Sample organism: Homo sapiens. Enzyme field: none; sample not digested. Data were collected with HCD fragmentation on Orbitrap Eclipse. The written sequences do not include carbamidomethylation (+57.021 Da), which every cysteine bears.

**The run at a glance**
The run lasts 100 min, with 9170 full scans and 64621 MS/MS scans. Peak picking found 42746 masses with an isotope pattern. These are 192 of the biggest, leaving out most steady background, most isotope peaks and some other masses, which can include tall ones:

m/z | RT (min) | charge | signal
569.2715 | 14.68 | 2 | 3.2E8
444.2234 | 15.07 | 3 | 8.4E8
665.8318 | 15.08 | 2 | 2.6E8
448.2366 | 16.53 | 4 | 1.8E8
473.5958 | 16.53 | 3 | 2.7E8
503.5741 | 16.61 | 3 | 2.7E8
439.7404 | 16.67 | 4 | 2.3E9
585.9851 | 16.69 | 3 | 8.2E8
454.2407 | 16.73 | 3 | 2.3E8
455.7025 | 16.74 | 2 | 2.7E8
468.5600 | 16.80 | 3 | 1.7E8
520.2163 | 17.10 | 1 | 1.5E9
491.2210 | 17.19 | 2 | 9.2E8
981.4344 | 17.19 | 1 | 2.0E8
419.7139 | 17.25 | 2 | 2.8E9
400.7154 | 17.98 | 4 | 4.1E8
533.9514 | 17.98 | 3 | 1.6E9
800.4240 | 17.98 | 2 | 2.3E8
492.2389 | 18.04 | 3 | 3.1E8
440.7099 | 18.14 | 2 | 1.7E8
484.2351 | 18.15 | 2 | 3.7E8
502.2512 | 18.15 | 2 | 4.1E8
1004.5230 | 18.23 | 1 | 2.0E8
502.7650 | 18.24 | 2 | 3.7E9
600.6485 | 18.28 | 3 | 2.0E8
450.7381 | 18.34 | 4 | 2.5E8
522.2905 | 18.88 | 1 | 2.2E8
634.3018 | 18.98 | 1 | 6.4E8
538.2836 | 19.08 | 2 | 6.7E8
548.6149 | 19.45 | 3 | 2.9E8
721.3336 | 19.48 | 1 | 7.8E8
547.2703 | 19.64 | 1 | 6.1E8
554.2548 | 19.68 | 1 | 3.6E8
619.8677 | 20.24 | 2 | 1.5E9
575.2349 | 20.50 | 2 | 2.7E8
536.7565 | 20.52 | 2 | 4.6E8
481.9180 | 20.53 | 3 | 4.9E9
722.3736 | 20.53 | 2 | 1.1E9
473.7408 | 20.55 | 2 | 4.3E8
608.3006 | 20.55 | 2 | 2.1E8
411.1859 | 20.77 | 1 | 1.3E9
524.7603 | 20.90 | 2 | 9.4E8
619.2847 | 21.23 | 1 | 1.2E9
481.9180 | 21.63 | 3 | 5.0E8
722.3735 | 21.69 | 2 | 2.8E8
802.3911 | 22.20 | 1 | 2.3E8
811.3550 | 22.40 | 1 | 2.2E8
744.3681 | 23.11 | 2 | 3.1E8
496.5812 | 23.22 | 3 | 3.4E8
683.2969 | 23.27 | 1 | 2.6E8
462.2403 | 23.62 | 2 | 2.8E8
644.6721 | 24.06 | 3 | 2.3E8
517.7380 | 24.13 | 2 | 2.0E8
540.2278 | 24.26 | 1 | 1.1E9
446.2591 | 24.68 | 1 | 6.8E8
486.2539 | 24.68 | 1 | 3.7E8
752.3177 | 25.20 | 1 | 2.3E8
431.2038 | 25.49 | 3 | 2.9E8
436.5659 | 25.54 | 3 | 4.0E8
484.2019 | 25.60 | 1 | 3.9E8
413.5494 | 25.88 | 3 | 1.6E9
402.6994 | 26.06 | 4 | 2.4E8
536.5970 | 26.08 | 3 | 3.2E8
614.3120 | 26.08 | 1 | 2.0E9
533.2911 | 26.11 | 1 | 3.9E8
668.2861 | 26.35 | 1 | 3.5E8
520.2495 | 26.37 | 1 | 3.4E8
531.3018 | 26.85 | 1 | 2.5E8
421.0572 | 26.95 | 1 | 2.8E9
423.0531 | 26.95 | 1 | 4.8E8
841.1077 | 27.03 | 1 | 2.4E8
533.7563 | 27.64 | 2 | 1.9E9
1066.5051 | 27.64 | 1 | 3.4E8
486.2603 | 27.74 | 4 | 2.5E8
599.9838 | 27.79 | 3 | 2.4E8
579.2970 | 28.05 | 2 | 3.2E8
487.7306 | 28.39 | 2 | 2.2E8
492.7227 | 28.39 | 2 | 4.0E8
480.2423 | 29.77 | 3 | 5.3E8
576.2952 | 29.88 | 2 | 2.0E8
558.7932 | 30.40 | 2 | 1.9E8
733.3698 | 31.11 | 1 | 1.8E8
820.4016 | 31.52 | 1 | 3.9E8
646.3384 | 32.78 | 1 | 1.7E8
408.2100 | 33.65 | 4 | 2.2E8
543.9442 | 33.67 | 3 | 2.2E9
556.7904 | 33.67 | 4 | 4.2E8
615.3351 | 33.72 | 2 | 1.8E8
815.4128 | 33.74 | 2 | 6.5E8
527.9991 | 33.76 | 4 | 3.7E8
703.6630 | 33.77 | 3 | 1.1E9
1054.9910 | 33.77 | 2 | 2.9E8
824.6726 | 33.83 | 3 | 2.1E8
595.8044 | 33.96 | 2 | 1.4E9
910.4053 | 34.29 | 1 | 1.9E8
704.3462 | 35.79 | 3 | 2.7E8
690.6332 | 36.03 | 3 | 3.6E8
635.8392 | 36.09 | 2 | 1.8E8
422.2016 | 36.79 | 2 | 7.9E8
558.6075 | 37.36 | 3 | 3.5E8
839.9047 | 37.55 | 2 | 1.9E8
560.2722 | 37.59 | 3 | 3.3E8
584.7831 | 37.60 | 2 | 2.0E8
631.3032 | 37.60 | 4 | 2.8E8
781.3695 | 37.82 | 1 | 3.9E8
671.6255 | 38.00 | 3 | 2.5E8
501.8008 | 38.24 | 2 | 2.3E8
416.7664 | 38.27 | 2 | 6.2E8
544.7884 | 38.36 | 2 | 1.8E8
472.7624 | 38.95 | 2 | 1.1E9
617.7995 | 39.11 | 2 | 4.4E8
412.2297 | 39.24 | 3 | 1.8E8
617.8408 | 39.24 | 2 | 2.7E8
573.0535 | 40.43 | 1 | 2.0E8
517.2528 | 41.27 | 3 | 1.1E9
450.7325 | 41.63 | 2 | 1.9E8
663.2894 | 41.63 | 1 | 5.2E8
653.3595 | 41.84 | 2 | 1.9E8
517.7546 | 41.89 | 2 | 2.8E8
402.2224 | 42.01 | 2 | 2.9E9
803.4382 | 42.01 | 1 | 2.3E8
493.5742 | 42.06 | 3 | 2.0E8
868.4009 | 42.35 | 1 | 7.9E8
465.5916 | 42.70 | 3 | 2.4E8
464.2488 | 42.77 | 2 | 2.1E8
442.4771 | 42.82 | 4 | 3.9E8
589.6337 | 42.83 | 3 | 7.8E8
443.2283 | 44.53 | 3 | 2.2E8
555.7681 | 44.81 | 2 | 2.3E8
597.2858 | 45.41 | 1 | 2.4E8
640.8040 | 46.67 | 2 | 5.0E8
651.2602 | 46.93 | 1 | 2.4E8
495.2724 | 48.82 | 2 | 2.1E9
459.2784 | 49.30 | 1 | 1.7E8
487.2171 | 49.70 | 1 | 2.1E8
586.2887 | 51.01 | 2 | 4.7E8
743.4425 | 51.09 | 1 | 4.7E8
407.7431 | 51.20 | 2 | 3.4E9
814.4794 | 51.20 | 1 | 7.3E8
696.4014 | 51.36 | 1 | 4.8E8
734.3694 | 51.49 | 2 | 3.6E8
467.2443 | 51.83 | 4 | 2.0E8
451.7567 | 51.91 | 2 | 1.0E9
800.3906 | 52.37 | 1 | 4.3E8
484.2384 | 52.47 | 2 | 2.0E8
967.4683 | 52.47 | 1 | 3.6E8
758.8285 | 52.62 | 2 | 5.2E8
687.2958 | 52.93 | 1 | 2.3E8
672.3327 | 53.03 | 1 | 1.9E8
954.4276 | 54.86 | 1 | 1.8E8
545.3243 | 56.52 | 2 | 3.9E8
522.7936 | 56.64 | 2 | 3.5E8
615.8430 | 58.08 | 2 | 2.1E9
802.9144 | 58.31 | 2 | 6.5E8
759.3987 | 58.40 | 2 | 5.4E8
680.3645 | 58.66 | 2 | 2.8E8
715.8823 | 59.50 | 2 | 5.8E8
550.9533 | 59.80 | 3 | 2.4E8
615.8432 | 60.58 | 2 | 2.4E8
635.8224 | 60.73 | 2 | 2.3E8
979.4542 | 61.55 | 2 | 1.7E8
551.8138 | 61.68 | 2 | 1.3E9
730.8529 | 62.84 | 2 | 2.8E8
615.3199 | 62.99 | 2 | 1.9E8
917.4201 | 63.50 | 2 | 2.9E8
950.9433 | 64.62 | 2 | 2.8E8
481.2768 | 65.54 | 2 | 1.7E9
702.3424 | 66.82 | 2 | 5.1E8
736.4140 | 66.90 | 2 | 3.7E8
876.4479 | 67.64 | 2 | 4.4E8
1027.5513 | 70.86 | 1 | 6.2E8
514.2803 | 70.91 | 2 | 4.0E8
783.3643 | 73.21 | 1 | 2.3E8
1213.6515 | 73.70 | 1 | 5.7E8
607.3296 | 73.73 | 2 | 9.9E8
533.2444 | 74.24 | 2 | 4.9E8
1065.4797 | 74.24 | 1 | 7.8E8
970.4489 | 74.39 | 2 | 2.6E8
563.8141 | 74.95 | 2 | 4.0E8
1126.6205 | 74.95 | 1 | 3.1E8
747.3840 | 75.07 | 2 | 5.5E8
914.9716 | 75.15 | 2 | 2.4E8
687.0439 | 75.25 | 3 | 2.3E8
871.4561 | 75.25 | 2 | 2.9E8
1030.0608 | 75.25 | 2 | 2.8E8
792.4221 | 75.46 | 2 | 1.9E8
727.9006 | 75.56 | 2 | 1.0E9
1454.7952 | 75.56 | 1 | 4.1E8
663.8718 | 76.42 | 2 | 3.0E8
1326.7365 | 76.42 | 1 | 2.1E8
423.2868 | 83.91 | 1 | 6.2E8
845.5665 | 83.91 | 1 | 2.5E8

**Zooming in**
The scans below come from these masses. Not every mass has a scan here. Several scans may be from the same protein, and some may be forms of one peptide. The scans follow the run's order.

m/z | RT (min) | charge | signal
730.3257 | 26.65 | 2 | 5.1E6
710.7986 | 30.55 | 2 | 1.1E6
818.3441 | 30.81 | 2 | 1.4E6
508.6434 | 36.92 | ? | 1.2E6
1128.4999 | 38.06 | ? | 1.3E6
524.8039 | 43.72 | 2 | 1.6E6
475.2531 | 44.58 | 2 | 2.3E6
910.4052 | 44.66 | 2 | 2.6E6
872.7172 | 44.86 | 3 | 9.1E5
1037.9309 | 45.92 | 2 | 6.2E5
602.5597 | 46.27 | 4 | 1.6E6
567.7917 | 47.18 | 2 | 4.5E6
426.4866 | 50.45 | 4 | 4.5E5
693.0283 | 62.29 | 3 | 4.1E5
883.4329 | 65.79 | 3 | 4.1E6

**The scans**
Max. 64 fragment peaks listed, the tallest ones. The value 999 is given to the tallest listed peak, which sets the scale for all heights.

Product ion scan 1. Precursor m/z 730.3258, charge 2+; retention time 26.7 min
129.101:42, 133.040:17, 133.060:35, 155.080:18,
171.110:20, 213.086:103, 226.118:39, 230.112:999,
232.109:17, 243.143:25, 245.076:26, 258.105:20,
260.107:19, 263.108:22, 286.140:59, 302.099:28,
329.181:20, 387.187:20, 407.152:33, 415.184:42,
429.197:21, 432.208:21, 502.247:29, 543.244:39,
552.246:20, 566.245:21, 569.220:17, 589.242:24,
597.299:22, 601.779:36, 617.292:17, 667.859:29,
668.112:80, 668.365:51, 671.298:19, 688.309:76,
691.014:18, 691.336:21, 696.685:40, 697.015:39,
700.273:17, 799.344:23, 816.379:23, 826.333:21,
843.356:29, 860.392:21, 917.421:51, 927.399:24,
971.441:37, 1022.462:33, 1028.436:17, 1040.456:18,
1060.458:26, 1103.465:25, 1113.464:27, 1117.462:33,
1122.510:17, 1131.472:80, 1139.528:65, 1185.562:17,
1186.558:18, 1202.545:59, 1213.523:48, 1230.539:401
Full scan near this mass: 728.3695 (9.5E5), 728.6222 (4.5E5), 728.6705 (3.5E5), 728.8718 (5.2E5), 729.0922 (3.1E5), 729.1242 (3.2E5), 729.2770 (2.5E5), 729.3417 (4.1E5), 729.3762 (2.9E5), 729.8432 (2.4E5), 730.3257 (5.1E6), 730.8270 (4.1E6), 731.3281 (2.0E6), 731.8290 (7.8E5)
Fragment assignments: y1 +N (133.06), y2 +P (230.11), y3 +V (329.18), y7 (860.39), y8 +G (917.42), b2 +IG (171.11), b3 +D (286.14), b4 +E (415.18), b5 +Q (543.24), b8 +GEN (843.36), b9 +K (971.44), b10 +C (1131.47), b10++ (566.25), b11 +V (1230.54), y2-NH3 (213.09), y9-NH3 (1028.44), b8-NH3 (826.33), b10-H2O (1113.46), b11-NH3 (1213.52), a4 (387.19), a11 (1202.55), int(CV-CO) (232.11), int(NK) (243.14), int(DE) (245.08), int(CV) (260.11), int(GDE) (302.10), int(NKCV) (502.25)
Proposed sequence: IGDEQGENKCVPN [0.99]

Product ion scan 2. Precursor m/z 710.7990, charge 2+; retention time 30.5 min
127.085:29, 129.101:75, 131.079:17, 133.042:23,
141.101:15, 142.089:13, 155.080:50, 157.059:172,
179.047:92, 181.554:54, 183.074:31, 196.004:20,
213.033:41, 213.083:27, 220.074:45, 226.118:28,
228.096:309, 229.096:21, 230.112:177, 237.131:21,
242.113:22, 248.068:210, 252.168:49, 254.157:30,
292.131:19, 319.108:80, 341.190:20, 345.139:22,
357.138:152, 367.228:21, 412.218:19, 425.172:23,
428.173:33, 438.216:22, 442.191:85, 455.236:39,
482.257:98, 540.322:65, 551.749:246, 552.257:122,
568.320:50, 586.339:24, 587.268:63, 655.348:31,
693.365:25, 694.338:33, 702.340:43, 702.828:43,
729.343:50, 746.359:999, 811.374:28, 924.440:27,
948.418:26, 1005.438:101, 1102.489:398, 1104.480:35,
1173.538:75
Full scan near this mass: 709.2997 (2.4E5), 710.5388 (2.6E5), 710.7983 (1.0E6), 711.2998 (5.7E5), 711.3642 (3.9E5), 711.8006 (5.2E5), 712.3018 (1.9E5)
Fragment assignments: y1 +C (179.05), y2 +L (292.13), y6 (746.36), y8 +SD (948.42), y9 +G (1005.44), y10 +P (1102.49), y10++ (551.75), y11 +A (1173.54), y11++ (587.27), b2 +SC (248.07), b3 +A (319.11), a2 (220.07), int(PG-CO) (127.09), int(PG) (155.08), int(APG) (226.12), int(PGS) (242.11), int(PRS) (341.19), int(PGSD) (357.14), int(PRSN) (455.24), int(PRSNL) (568.32), Imm-C(cam) (133.04)
Proposed sequence: SCAPGSDPRSNLC [0.99]

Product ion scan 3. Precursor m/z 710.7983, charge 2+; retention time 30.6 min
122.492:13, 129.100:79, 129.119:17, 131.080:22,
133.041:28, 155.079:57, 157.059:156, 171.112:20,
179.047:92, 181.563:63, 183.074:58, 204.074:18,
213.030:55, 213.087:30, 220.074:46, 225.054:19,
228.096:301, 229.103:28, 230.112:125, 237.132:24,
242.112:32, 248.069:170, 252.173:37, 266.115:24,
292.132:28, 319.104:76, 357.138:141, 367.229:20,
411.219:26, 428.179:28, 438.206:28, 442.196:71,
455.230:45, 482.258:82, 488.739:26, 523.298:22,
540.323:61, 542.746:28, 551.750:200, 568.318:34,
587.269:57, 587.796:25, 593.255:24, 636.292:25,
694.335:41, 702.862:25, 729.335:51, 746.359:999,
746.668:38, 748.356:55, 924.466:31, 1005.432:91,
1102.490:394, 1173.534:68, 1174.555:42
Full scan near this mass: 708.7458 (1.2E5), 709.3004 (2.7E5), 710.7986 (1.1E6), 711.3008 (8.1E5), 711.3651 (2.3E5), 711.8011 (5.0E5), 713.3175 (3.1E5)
Same precursor as scan 2 and at about the same time. Shared peaks include that scan's y1, y2, y6, y9, y10, y10++, y11 and y11++.
Fragment assignments: y1 +C (179.05), y2 +L (292.13), y6 (746.36), y9 +GSD (1005.43), y10 +P (1102.49), y10++ (551.75), y11 +A (1173.53), y11++ (587.27), b2 +SC (248.07), b3 +A (319.10), y6-NH3 (729.34), y10-H2O++ (542.75), a2 (220.07), int(PG) (155.08), int(DP) (213.09), int(PGS) (242.11), int(PGSD) (357.14), int(PRSNL) (568.32), Imm-C(cam) (133.04)
Proposed sequence: SCAPGSDPRSNLC [0.99]

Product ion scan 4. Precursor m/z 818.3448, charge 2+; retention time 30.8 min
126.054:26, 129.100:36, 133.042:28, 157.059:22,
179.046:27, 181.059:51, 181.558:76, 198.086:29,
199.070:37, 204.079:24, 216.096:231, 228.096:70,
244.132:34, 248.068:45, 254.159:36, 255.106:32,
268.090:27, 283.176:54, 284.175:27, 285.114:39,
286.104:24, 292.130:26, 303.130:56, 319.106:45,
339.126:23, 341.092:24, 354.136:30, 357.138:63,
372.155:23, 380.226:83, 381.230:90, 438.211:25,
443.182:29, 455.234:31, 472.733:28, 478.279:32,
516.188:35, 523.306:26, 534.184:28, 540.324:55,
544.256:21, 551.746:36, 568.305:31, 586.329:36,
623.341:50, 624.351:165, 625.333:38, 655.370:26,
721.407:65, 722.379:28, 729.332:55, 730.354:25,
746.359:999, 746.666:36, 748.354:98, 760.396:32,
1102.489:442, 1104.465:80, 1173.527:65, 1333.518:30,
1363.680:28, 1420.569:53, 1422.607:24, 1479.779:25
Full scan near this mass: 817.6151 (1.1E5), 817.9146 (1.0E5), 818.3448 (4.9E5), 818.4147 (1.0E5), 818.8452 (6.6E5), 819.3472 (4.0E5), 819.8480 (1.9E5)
Relative to scan 2, the neutral mass is about 215.09 Da heavier. Shared peaks include scan 2's y1, y2, y6, y10, y10++ and y11.
Fragment assignments: y1 +C (179.05), y2 +L (292.13), y6 (746.36), y10 (1102.49), y10++ (551.75), y11 +A (1173.53), y13 +SC (1420.57), b2 +SQ (216.10), b3 +S (303.13), b5 +CA (534.18), b14++ (729.33), b2-H2O (198.09), b2-NH3 (199.07), b3-H2O (285.11), b3-NH3 (286.10), b5-H2O (516.19), int(SC) (248.07), int(PR) (254.16), int(SCA) (319.11), int(PGSD) (357.14), int(PRSN) (455.23), Imm-C(cam) (133.04)
Proposed sequence: SQSCAPGSDPRSNLC [0.99]

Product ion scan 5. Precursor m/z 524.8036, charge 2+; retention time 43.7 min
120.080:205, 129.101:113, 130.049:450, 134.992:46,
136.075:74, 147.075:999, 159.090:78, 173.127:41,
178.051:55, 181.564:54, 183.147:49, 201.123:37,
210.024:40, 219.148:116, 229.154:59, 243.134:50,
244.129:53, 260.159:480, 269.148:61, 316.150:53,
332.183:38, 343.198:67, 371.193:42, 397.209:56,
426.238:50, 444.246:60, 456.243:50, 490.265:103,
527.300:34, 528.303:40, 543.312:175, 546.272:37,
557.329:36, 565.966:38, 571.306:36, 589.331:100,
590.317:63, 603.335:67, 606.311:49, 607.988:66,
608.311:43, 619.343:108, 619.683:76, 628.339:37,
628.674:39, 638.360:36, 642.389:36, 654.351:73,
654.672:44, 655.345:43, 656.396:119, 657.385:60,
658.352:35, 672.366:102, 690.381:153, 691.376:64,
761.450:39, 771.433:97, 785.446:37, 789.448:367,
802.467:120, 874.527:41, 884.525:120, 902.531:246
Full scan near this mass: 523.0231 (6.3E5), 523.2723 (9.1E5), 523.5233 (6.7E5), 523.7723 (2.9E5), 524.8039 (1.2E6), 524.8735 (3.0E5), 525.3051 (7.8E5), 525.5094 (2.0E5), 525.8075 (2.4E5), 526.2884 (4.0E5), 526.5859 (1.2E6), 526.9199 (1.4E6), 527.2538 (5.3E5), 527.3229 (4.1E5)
Fragment assignments: y1 +Q (147.08), y2 +L (260.16), y7 (802.47), b4 (490.27), b5 +V (589.33), b6 +T (690.38), b7 +V (789.45), b8 +L (902.53), y1-NH3 (130.05), y2-NH3 (243.13), b6-H2O (672.37), b7-H2O (771.43), b8-H2O (884.53), a2 (219.15), a7 (761.45), int(VT-CO) (173.13), int(VT) (201.12), int(KD) (244.13), int(DVT) (316.15), int(VKD) (343.20), int(KDVT) (444.25), Imm-F (120.08)
Proposed sequence: FVKDVTVLQ [0.98]

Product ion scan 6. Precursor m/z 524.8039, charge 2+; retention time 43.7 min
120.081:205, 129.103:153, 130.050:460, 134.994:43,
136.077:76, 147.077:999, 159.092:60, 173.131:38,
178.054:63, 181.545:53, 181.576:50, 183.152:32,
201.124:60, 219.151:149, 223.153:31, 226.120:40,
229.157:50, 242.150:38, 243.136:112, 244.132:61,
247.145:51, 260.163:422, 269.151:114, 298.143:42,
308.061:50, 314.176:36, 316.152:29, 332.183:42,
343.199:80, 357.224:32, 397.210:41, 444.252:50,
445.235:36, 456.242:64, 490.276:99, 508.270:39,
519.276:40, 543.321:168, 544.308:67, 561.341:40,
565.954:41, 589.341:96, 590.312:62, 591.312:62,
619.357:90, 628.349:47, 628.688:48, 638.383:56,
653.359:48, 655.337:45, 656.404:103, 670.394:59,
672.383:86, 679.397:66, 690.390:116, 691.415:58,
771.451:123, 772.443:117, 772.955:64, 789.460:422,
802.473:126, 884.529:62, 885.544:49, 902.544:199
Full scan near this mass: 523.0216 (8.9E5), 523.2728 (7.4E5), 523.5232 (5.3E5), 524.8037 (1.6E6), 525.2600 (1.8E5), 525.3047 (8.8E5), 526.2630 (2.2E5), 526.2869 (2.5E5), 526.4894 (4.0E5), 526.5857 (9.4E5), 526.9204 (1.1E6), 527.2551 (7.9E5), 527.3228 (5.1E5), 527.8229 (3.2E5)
Same precursor as scan 5 and at about the same time. Recurring here: scan 5's b4, b5, b6, b7, b8, y1, y2 and y7.
Fragment assignments: y1 +Q (147.08), y2 +L (260.16), y7 (802.47), b2 +FV (247.15), b4 +KD (490.28), b5 +V (589.34), b6 +T (690.39), b7 +V (789.46), b8 +L (902.54), y1-NH3 (130.05), y2-H2O (242.15), y2-NH3 (243.14), b6-H2O (672.38), b7-H2O (771.45), b8-H2O (884.53), a2 (219.15), int(VT-CO) (173.13), int(VT) (201.12), int(KD) (244.13), int(DVT-H2O) (298.14), int(DVT) (316.15), int(VKD) (343.20), int(KDVT) (444.25), Imm-F (120.08)
Proposed sequence: FVKDVTVLQ [0.95]

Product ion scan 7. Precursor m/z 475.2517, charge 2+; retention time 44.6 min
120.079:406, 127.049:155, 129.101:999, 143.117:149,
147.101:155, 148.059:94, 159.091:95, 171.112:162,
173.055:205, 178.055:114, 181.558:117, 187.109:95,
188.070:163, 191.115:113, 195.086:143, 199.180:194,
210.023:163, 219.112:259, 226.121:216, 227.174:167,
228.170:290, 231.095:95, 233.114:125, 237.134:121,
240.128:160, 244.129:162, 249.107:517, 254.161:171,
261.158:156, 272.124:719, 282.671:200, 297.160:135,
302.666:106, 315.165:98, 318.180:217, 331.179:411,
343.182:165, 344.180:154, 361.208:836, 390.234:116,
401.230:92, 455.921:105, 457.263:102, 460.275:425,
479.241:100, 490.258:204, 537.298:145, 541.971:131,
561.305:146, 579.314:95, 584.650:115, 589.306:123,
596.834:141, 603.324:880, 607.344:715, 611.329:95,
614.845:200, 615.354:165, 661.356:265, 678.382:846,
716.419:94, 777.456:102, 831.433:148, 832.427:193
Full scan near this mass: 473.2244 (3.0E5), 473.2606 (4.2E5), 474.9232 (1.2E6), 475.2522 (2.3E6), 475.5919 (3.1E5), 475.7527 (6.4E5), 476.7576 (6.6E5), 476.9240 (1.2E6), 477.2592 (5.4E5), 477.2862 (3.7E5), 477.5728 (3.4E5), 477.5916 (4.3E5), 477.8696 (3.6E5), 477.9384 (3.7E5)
Fragment assignments: y2 +DV (233.11), y3 +K (361.21), y4 +V (460.28), y5 +F (607.34), y6 +A (678.38), y7 +V (777.46), b2 +GD (173.06), b3 +V (272.12), b6 +AFV (589.31), b8 +KD (832.43), y3-NH3 (344.18), y6-NH3 (661.36), y6-NH3++ (331.18), a3 (244.13), a6 (561.31), int(VAF) (318.18), Imm-F (120.08)
Proposed sequence: GDVAFVKDV [0.99]

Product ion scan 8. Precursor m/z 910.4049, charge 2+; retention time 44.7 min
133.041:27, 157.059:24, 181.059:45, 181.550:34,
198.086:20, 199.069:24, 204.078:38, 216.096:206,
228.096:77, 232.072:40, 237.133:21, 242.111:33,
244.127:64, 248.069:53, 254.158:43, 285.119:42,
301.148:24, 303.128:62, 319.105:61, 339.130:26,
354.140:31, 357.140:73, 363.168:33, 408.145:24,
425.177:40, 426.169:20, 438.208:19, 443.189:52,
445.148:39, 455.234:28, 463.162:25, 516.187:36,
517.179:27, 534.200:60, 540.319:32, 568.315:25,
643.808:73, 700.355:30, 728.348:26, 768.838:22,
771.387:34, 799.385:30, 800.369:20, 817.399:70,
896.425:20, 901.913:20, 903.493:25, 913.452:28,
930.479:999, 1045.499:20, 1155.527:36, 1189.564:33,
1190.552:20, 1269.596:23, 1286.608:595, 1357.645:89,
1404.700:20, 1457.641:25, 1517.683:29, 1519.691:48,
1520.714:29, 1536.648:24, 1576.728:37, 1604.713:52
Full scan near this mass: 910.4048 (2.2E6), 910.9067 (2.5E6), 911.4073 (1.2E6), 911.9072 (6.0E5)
Compared with scan 4, this peptide measures about 184.12 Da heavier. Recurring here: that scan's b2 and b3. Moved by the same mass, divided by the ion's charge: that scan's y1 to 363.17 (y3 here), y6 to 930.48 (y8 here), y10 to 1286.61 (y12 here), y10++ to 643.81 (y12++ here), y11 to 1357.65 (y13 here).
Fragment assignments: y3 +CAL (363.17), y8 (930.48), y9 +D (1045.50), y11 +GS (1189.56), y12 +P (1286.61), y12++ (643.81), y13 +A (1357.65), y14 +C (1517.68), y15 +S (1604.71), b2 +SQ (216.10), b3 +S (303.13), b4 +C (463.16), b5 +A (534.20), b14 (1457.64), y8-NH3 (913.45), y12-NH3 (1269.60), b2-H2O (198.09), b2-NH3 (199.07), b3-H2O (285.12), b4-H2O (445.15), b5-H2O (516.19), int(CA-CO) (204.08), int(CA) (232.07), int(PGS) (242.11), int(SC) (248.07), int(SCA) (319.11), int(PGSD) (357.14), int(PRSN) (455.23), int(PRSNL) (568.32), int(PRSNLC) (728.35), Imm-C(cam) (133.04)
Proposed sequence: SQSCAPGSDPRSNLCAL [0.99]

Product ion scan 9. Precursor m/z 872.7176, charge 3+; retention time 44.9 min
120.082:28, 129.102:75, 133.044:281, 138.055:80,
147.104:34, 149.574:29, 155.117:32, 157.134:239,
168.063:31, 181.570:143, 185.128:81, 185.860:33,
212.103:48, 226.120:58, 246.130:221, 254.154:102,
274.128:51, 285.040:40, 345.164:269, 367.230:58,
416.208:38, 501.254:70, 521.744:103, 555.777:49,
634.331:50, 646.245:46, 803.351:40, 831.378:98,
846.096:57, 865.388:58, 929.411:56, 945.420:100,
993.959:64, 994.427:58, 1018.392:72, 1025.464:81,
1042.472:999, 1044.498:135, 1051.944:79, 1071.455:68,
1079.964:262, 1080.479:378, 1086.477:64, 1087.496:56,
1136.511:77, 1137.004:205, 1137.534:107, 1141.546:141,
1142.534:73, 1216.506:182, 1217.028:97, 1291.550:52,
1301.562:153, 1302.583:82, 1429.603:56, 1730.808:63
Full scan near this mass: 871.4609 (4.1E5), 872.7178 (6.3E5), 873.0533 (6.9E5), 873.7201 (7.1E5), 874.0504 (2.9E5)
Fragment assignments: y3 +RYY (501.25), y6 +SNE (831.38), y7 +N (945.42), y8 +P (1042.47), y8++ (521.74), y9 +V (1141.55), y10 +C (1301.56), y14++ (865.39), y15++ +Q (929.41), y18++ +GDE (1079.96), y20++ +CI (1216.51), b2 +AL (185.13), b3 +C (345.16), b18++ (993.96), b20++ +ER (1136.51), y18-NH3++ (1071.46), a2 (157.13), int(PN) (212.10), Imm-C(cam) (133.04), b20++ 13C (1137.00)
Proposed sequence: ALCIGDEQGENKCVPNSNERYY [0.99]

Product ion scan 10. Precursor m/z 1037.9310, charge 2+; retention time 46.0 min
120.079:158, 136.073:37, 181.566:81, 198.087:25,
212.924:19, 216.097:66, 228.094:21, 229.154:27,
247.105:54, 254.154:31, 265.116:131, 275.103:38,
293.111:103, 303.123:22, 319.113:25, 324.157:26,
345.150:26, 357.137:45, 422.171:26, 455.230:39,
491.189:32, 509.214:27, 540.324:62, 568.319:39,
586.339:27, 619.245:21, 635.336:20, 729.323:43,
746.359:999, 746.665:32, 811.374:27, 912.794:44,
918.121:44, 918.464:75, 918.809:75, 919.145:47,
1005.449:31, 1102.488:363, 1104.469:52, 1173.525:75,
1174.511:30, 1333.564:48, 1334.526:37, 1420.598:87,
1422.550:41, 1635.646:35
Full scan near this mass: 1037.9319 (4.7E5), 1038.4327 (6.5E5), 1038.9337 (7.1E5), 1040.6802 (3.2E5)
Against scan 4, this peptide measures about 439.17 Da heavier. Shared peaks include that scan's y6, y10, y11 and y13.
Fragment assignments: y6 (746.36), y9 +GSD (1005.45), y10 +P (1102.49), y11 +A (1173.53), y12 +C (1333.56), y13 +S (1420.60), b2 +EY (293.11), y6-NH3 (729.32), b2-H2O (275.10), b3-H2O (422.17), a2 (265.12), int(SQ-H2O) (198.09), int(SQ) (216.10), int(PGSD) (357.14), int(PRSNL) (568.32), Imm-F (120.08), Imm-Y (136.07)
Proposed sequence: EYFSQSCAPGSDPRSNLC [0.90]

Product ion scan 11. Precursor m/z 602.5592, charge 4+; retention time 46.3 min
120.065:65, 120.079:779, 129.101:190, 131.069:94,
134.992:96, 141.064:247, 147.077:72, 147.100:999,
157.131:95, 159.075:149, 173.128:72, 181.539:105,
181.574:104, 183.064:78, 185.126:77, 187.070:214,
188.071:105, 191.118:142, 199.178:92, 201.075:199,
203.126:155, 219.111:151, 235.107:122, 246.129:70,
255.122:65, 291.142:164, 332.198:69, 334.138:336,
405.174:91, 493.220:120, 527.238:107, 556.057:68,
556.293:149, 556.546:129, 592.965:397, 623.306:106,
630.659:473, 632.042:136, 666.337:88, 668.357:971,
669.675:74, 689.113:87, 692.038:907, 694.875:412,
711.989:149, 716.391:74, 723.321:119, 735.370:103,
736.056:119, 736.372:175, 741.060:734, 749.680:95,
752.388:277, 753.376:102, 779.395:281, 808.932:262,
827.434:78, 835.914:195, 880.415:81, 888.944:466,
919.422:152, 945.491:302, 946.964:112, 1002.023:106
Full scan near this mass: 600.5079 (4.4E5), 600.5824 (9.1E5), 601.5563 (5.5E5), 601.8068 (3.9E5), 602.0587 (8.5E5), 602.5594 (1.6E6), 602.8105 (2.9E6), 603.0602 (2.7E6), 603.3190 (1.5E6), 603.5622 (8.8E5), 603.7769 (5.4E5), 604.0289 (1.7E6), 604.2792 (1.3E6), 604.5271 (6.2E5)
Fragment assignments: y4 (493.22), y6 +TE (723.32), y8 +PV (919.42), y12++ (694.88), y13++ +D (752.39), y14++ +L (808.93), y15++ +C (888.94), y15+++ (592.97), y16++ +L (945.49), y16+++ (630.66), y17++ +L (1002.02), y17+++ (668.36), y18+++ +A (692.04), y19+++ +F (741.06), y20+++ +D (779.40), b2 +AD (187.07), b3 +F (334.14), b4 +A (405.17), y15-NH3++ (880.42), a2 (159.08), int(FA-CO) (191.12), int(FA) (219.11), int(FAL) (332.20), Imm-F (120.08)
Proposed sequence: ADFALLCLDGKRKPVTEARSC [0.99]

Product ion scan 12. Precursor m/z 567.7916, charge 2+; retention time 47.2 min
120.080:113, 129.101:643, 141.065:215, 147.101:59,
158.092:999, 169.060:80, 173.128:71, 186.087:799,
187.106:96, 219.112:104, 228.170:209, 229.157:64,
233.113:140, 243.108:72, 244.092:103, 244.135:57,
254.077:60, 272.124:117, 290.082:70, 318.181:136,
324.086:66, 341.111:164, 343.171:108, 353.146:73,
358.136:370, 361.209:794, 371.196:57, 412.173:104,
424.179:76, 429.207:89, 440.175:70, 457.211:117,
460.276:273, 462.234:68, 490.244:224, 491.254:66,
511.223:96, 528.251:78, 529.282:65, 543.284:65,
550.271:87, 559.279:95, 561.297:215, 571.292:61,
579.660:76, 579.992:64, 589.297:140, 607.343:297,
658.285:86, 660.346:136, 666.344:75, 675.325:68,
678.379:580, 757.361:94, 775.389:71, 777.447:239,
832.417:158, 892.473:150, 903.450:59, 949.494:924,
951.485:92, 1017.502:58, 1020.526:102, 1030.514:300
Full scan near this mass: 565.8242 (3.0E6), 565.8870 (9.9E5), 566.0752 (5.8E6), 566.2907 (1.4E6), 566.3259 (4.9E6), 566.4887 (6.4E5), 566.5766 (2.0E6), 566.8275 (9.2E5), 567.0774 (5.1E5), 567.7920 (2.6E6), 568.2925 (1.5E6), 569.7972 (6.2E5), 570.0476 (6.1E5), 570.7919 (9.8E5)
Against scan 7, this peptide measures about 185.08 Da heavier. Shared peaks include scan 7's y2, y3, y4, y5, y6 and y7. Shifted by that mass: that scan's b2 to 358.14 (b4 here), b8 to 1017.50 (b10 here).
Fragment assignments: y2 +DV (233.11), y3 +K (361.21), y4 +V (460.28), y5 +F (607.34), y6 +A (678.38), y7 +V (777.45), y8 +D (892.47), y9 +G (949.49), y10 +A (1020.53), b2 +NA (186.09), b3 +G (243.11), b4 +D (358.14), b10 (1017.50), b2-NH3 (169.06), b4-NH3 (341.11), b5-NH3 (440.18), b7-NH3 (658.29), a2 (158.09), precursor-NH3++ (559.28), int(AF) (219.11), int(VK) (228.17), int(AGD) (244.09), int(GDV) (272.12), int(VAF) (318.18), Imm-F (120.08)
Proposed sequence: NAGDVAFVKDV [0.99]

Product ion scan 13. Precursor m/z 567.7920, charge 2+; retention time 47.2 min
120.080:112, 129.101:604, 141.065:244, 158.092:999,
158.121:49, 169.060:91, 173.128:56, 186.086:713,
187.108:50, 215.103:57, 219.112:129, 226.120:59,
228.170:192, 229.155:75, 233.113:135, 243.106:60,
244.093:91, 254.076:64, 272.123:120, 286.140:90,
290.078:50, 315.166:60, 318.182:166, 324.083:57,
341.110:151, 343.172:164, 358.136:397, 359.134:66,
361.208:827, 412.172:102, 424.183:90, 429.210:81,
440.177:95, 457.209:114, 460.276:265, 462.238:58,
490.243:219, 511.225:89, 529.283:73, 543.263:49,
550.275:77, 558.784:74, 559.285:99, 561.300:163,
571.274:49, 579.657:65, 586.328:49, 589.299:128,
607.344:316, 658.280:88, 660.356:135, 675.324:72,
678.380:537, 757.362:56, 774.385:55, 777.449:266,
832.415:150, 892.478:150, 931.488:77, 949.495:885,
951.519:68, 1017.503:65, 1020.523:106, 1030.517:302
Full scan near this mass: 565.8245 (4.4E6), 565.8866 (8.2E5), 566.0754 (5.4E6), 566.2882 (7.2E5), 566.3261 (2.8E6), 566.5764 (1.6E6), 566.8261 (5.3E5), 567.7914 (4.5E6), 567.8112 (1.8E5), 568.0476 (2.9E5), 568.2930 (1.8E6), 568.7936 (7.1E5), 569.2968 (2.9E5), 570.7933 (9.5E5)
The same precursor as scan 12 and at about the same time. The peaks in common include that scan's y3, y4, y5, y6, y7, y8, y9 and y10.
Fragment assignments: y2 +DV (233.11), y3 +K (361.21), y4 +V (460.28), y5 +F (607.34), y6 +A (678.38), y7 +V (777.45), y8 +D (892.48), y9 +G (949.50), y10 +A (1020.52), b2 +NA (186.09), b3 +G (243.11), b4 +D (358.14), b5 +V (457.21), b8 +AFV (774.39), b10 +KD (1017.50), y2-H2O (215.10), y9-H2O (931.49), b2-NH3 (169.06), b4-NH3 (341.11), b5-NH3 (440.18), b7-NH3 (658.28), a2 (158.09), a5 (429.21), precursor-H2O++ (558.78), precursor-NH3++ (559.29), int(AF) (219.11), int(VK) (228.17), int(AGD) (244.09), int(GDV) (272.12), int(DVA) (286.14), int(VAF) (318.18), Imm-F (120.08)
Proposed sequence: NAGDVAFVKDV [0.99]

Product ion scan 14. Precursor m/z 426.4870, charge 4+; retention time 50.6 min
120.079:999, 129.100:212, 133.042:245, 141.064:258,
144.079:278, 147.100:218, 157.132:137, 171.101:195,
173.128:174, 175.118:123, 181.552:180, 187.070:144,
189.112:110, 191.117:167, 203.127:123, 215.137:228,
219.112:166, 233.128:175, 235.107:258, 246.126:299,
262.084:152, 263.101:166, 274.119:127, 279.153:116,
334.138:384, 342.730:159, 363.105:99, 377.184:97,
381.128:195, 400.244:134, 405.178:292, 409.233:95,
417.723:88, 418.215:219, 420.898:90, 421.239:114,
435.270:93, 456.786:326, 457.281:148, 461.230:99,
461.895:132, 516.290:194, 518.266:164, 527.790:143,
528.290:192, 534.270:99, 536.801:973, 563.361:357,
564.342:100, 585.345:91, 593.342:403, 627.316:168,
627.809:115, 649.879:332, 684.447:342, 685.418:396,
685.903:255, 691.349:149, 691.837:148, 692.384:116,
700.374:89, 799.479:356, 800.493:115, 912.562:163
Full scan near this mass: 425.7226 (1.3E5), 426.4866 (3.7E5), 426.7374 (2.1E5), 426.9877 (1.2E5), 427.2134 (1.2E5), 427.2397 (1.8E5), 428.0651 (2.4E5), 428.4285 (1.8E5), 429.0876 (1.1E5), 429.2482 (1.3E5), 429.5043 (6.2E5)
Relative to scan 11, this peptide measures about 704.29 Da lighter. Shared peaks include scan 11's b2, b3 and b4. Moved by the same mass, divided by the ion's charge: that scan's y8 to 215.14 (y2 here), y12++ to 342.73 (y6++ here), y13++ to 400.24 (y7++ here), y14++ to 456.79 (y8++ here), y15++ to 536.80 (y9++ here).
Fragment assignments: y2 +PV (215.14), y6 (684.45), y6++ (342.73), y7 +D (799.48), y7++ (400.24), y8 +L (912.56), y8++ (456.79), y9++ +C (536.80), y10++ +L (593.34), y11++ +L (649.88), b2 +AD (187.07), b3 +F (334.14), b4 +A (405.18), b5 +L (518.27), y9-H2O++ (527.79), y9-NH3++ (528.29), a4 (377.18), int(FA-CO) (191.12), int(FA) (219.11), int(DF-CO) (235.11), int(DF) (263.10), Imm-F (120.08), Imm-C(cam) (133.04)
Proposed sequence: ADFALLCLDGKRKPV [0.99]

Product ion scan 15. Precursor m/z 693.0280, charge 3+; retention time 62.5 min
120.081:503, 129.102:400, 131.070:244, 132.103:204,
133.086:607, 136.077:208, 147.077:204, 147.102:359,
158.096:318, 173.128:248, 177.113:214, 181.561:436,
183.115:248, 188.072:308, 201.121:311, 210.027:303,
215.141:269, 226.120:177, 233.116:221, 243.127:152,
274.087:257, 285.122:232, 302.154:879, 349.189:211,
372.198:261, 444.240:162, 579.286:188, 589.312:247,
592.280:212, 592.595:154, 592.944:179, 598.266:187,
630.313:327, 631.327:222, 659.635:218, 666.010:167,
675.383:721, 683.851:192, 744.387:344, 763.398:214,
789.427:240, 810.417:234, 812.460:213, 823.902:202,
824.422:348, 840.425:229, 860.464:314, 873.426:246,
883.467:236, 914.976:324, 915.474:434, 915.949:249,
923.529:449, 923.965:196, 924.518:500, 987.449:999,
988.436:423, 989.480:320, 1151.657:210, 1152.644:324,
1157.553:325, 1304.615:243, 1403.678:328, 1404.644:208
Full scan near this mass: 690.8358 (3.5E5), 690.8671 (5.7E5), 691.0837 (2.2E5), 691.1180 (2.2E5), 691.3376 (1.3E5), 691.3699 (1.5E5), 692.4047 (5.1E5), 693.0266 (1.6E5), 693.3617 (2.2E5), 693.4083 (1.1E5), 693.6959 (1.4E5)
Fragment assignments: y1 +L (132.10), y16++ (824.42), b5 (630.31), b9 (987.45), b11 +VA (1157.55), b11++ (579.29), b12 +F (1304.62), b13 +V (1403.68), b15++ +KD (823.90), b16++ +V (873.43), b17++ +T (923.97), b17-H2O++ (914.98), Imm-F (120.08), b17-H2O++ 13C (915.47)
Proposed sequence: RCLAENAGDVAFVKDVTVL [0.99]

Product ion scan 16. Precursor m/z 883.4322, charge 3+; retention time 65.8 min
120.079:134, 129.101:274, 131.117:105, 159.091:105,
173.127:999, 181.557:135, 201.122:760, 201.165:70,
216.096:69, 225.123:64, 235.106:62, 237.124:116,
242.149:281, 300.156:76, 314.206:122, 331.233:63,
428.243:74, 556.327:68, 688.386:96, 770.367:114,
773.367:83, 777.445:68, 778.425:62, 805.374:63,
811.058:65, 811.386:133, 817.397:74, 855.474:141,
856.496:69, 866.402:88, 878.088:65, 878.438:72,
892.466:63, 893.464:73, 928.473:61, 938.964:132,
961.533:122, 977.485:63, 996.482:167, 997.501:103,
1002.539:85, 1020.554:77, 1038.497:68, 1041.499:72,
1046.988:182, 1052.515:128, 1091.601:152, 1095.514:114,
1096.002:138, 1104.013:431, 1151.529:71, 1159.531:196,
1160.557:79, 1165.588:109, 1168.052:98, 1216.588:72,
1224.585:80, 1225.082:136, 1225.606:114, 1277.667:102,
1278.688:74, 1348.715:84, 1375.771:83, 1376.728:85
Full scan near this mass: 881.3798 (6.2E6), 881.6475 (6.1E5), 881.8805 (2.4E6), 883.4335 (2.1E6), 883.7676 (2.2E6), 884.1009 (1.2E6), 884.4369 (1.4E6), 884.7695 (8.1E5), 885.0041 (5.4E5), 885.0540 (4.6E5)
Fragment assignments: y2 +FA (237.12), y7 (777.45), y8 +D (892.47), y9 +K (1020.55), y10 +A (1091.60), y11 +W (1277.67), y12 +A (1348.72), y17++ (938.96), y18++ +D (996.48), y19++ +T (1046.99), y20++ +N (1104.01), y21++ +Q (1168.05), y22++ +L (1224.59), b2 +TV (201.12), b3 +L (314.21), y9-H2O (1002.54), y19-NH3++ (1038.50), y20-NH3++ (1095.51), y21-NH3++ (1159.53), b8-H2O (811.39), a2 (173.13), int(NT) (216.10), int(LQ) (242.15), Imm-F (120.08), Imm-W (159.09), y22++ 13C (1225.08)
Proposed sequence: TVLQNTDGNNNEAWAKDLKLADFA [0.99]

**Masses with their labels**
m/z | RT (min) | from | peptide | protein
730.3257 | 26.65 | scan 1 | IGDEQGENKCVPN | LTF
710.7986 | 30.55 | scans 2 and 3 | SCAPGSDPRSNLC | LTF
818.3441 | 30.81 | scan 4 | SQSCAPGSDPRSNLC | LTF
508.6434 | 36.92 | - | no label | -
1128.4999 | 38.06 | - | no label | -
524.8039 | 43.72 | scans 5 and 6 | FVKDVTVLQ | LTF
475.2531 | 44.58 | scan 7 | GDVAFVKDV | LTF
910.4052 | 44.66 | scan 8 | SQSCAPGSDPRSNLCAL | LTF
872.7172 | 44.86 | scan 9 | ALCIGDEQGENKCVPNSNERYY | LTF
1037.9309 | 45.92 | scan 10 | EYFSQSCAPGSDPRSNLC | LTF
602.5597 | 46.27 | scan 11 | ADFALLCLDGKRKPVTEARSC | LTF
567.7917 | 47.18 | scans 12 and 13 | NAGDVAFVKDV | LTF
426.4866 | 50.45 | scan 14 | ADFALLCLDGKRKPV | LTF
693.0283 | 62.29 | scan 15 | RCLAENAGDVAFVKDVTVL | LTF
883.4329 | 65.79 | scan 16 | TVLQNTDGNNNEAWAKDLKLADFA | LTF

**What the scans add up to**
- Scans 1, 2, 3, 4, 5, 6, 7, 8, 9, 10, 11, 12, 13, 14, 15 and 16: 13 peptides of Lactotransferrin (LTF, P02788). These scans cover residues 506-545 and 552-608 of its 710 residues.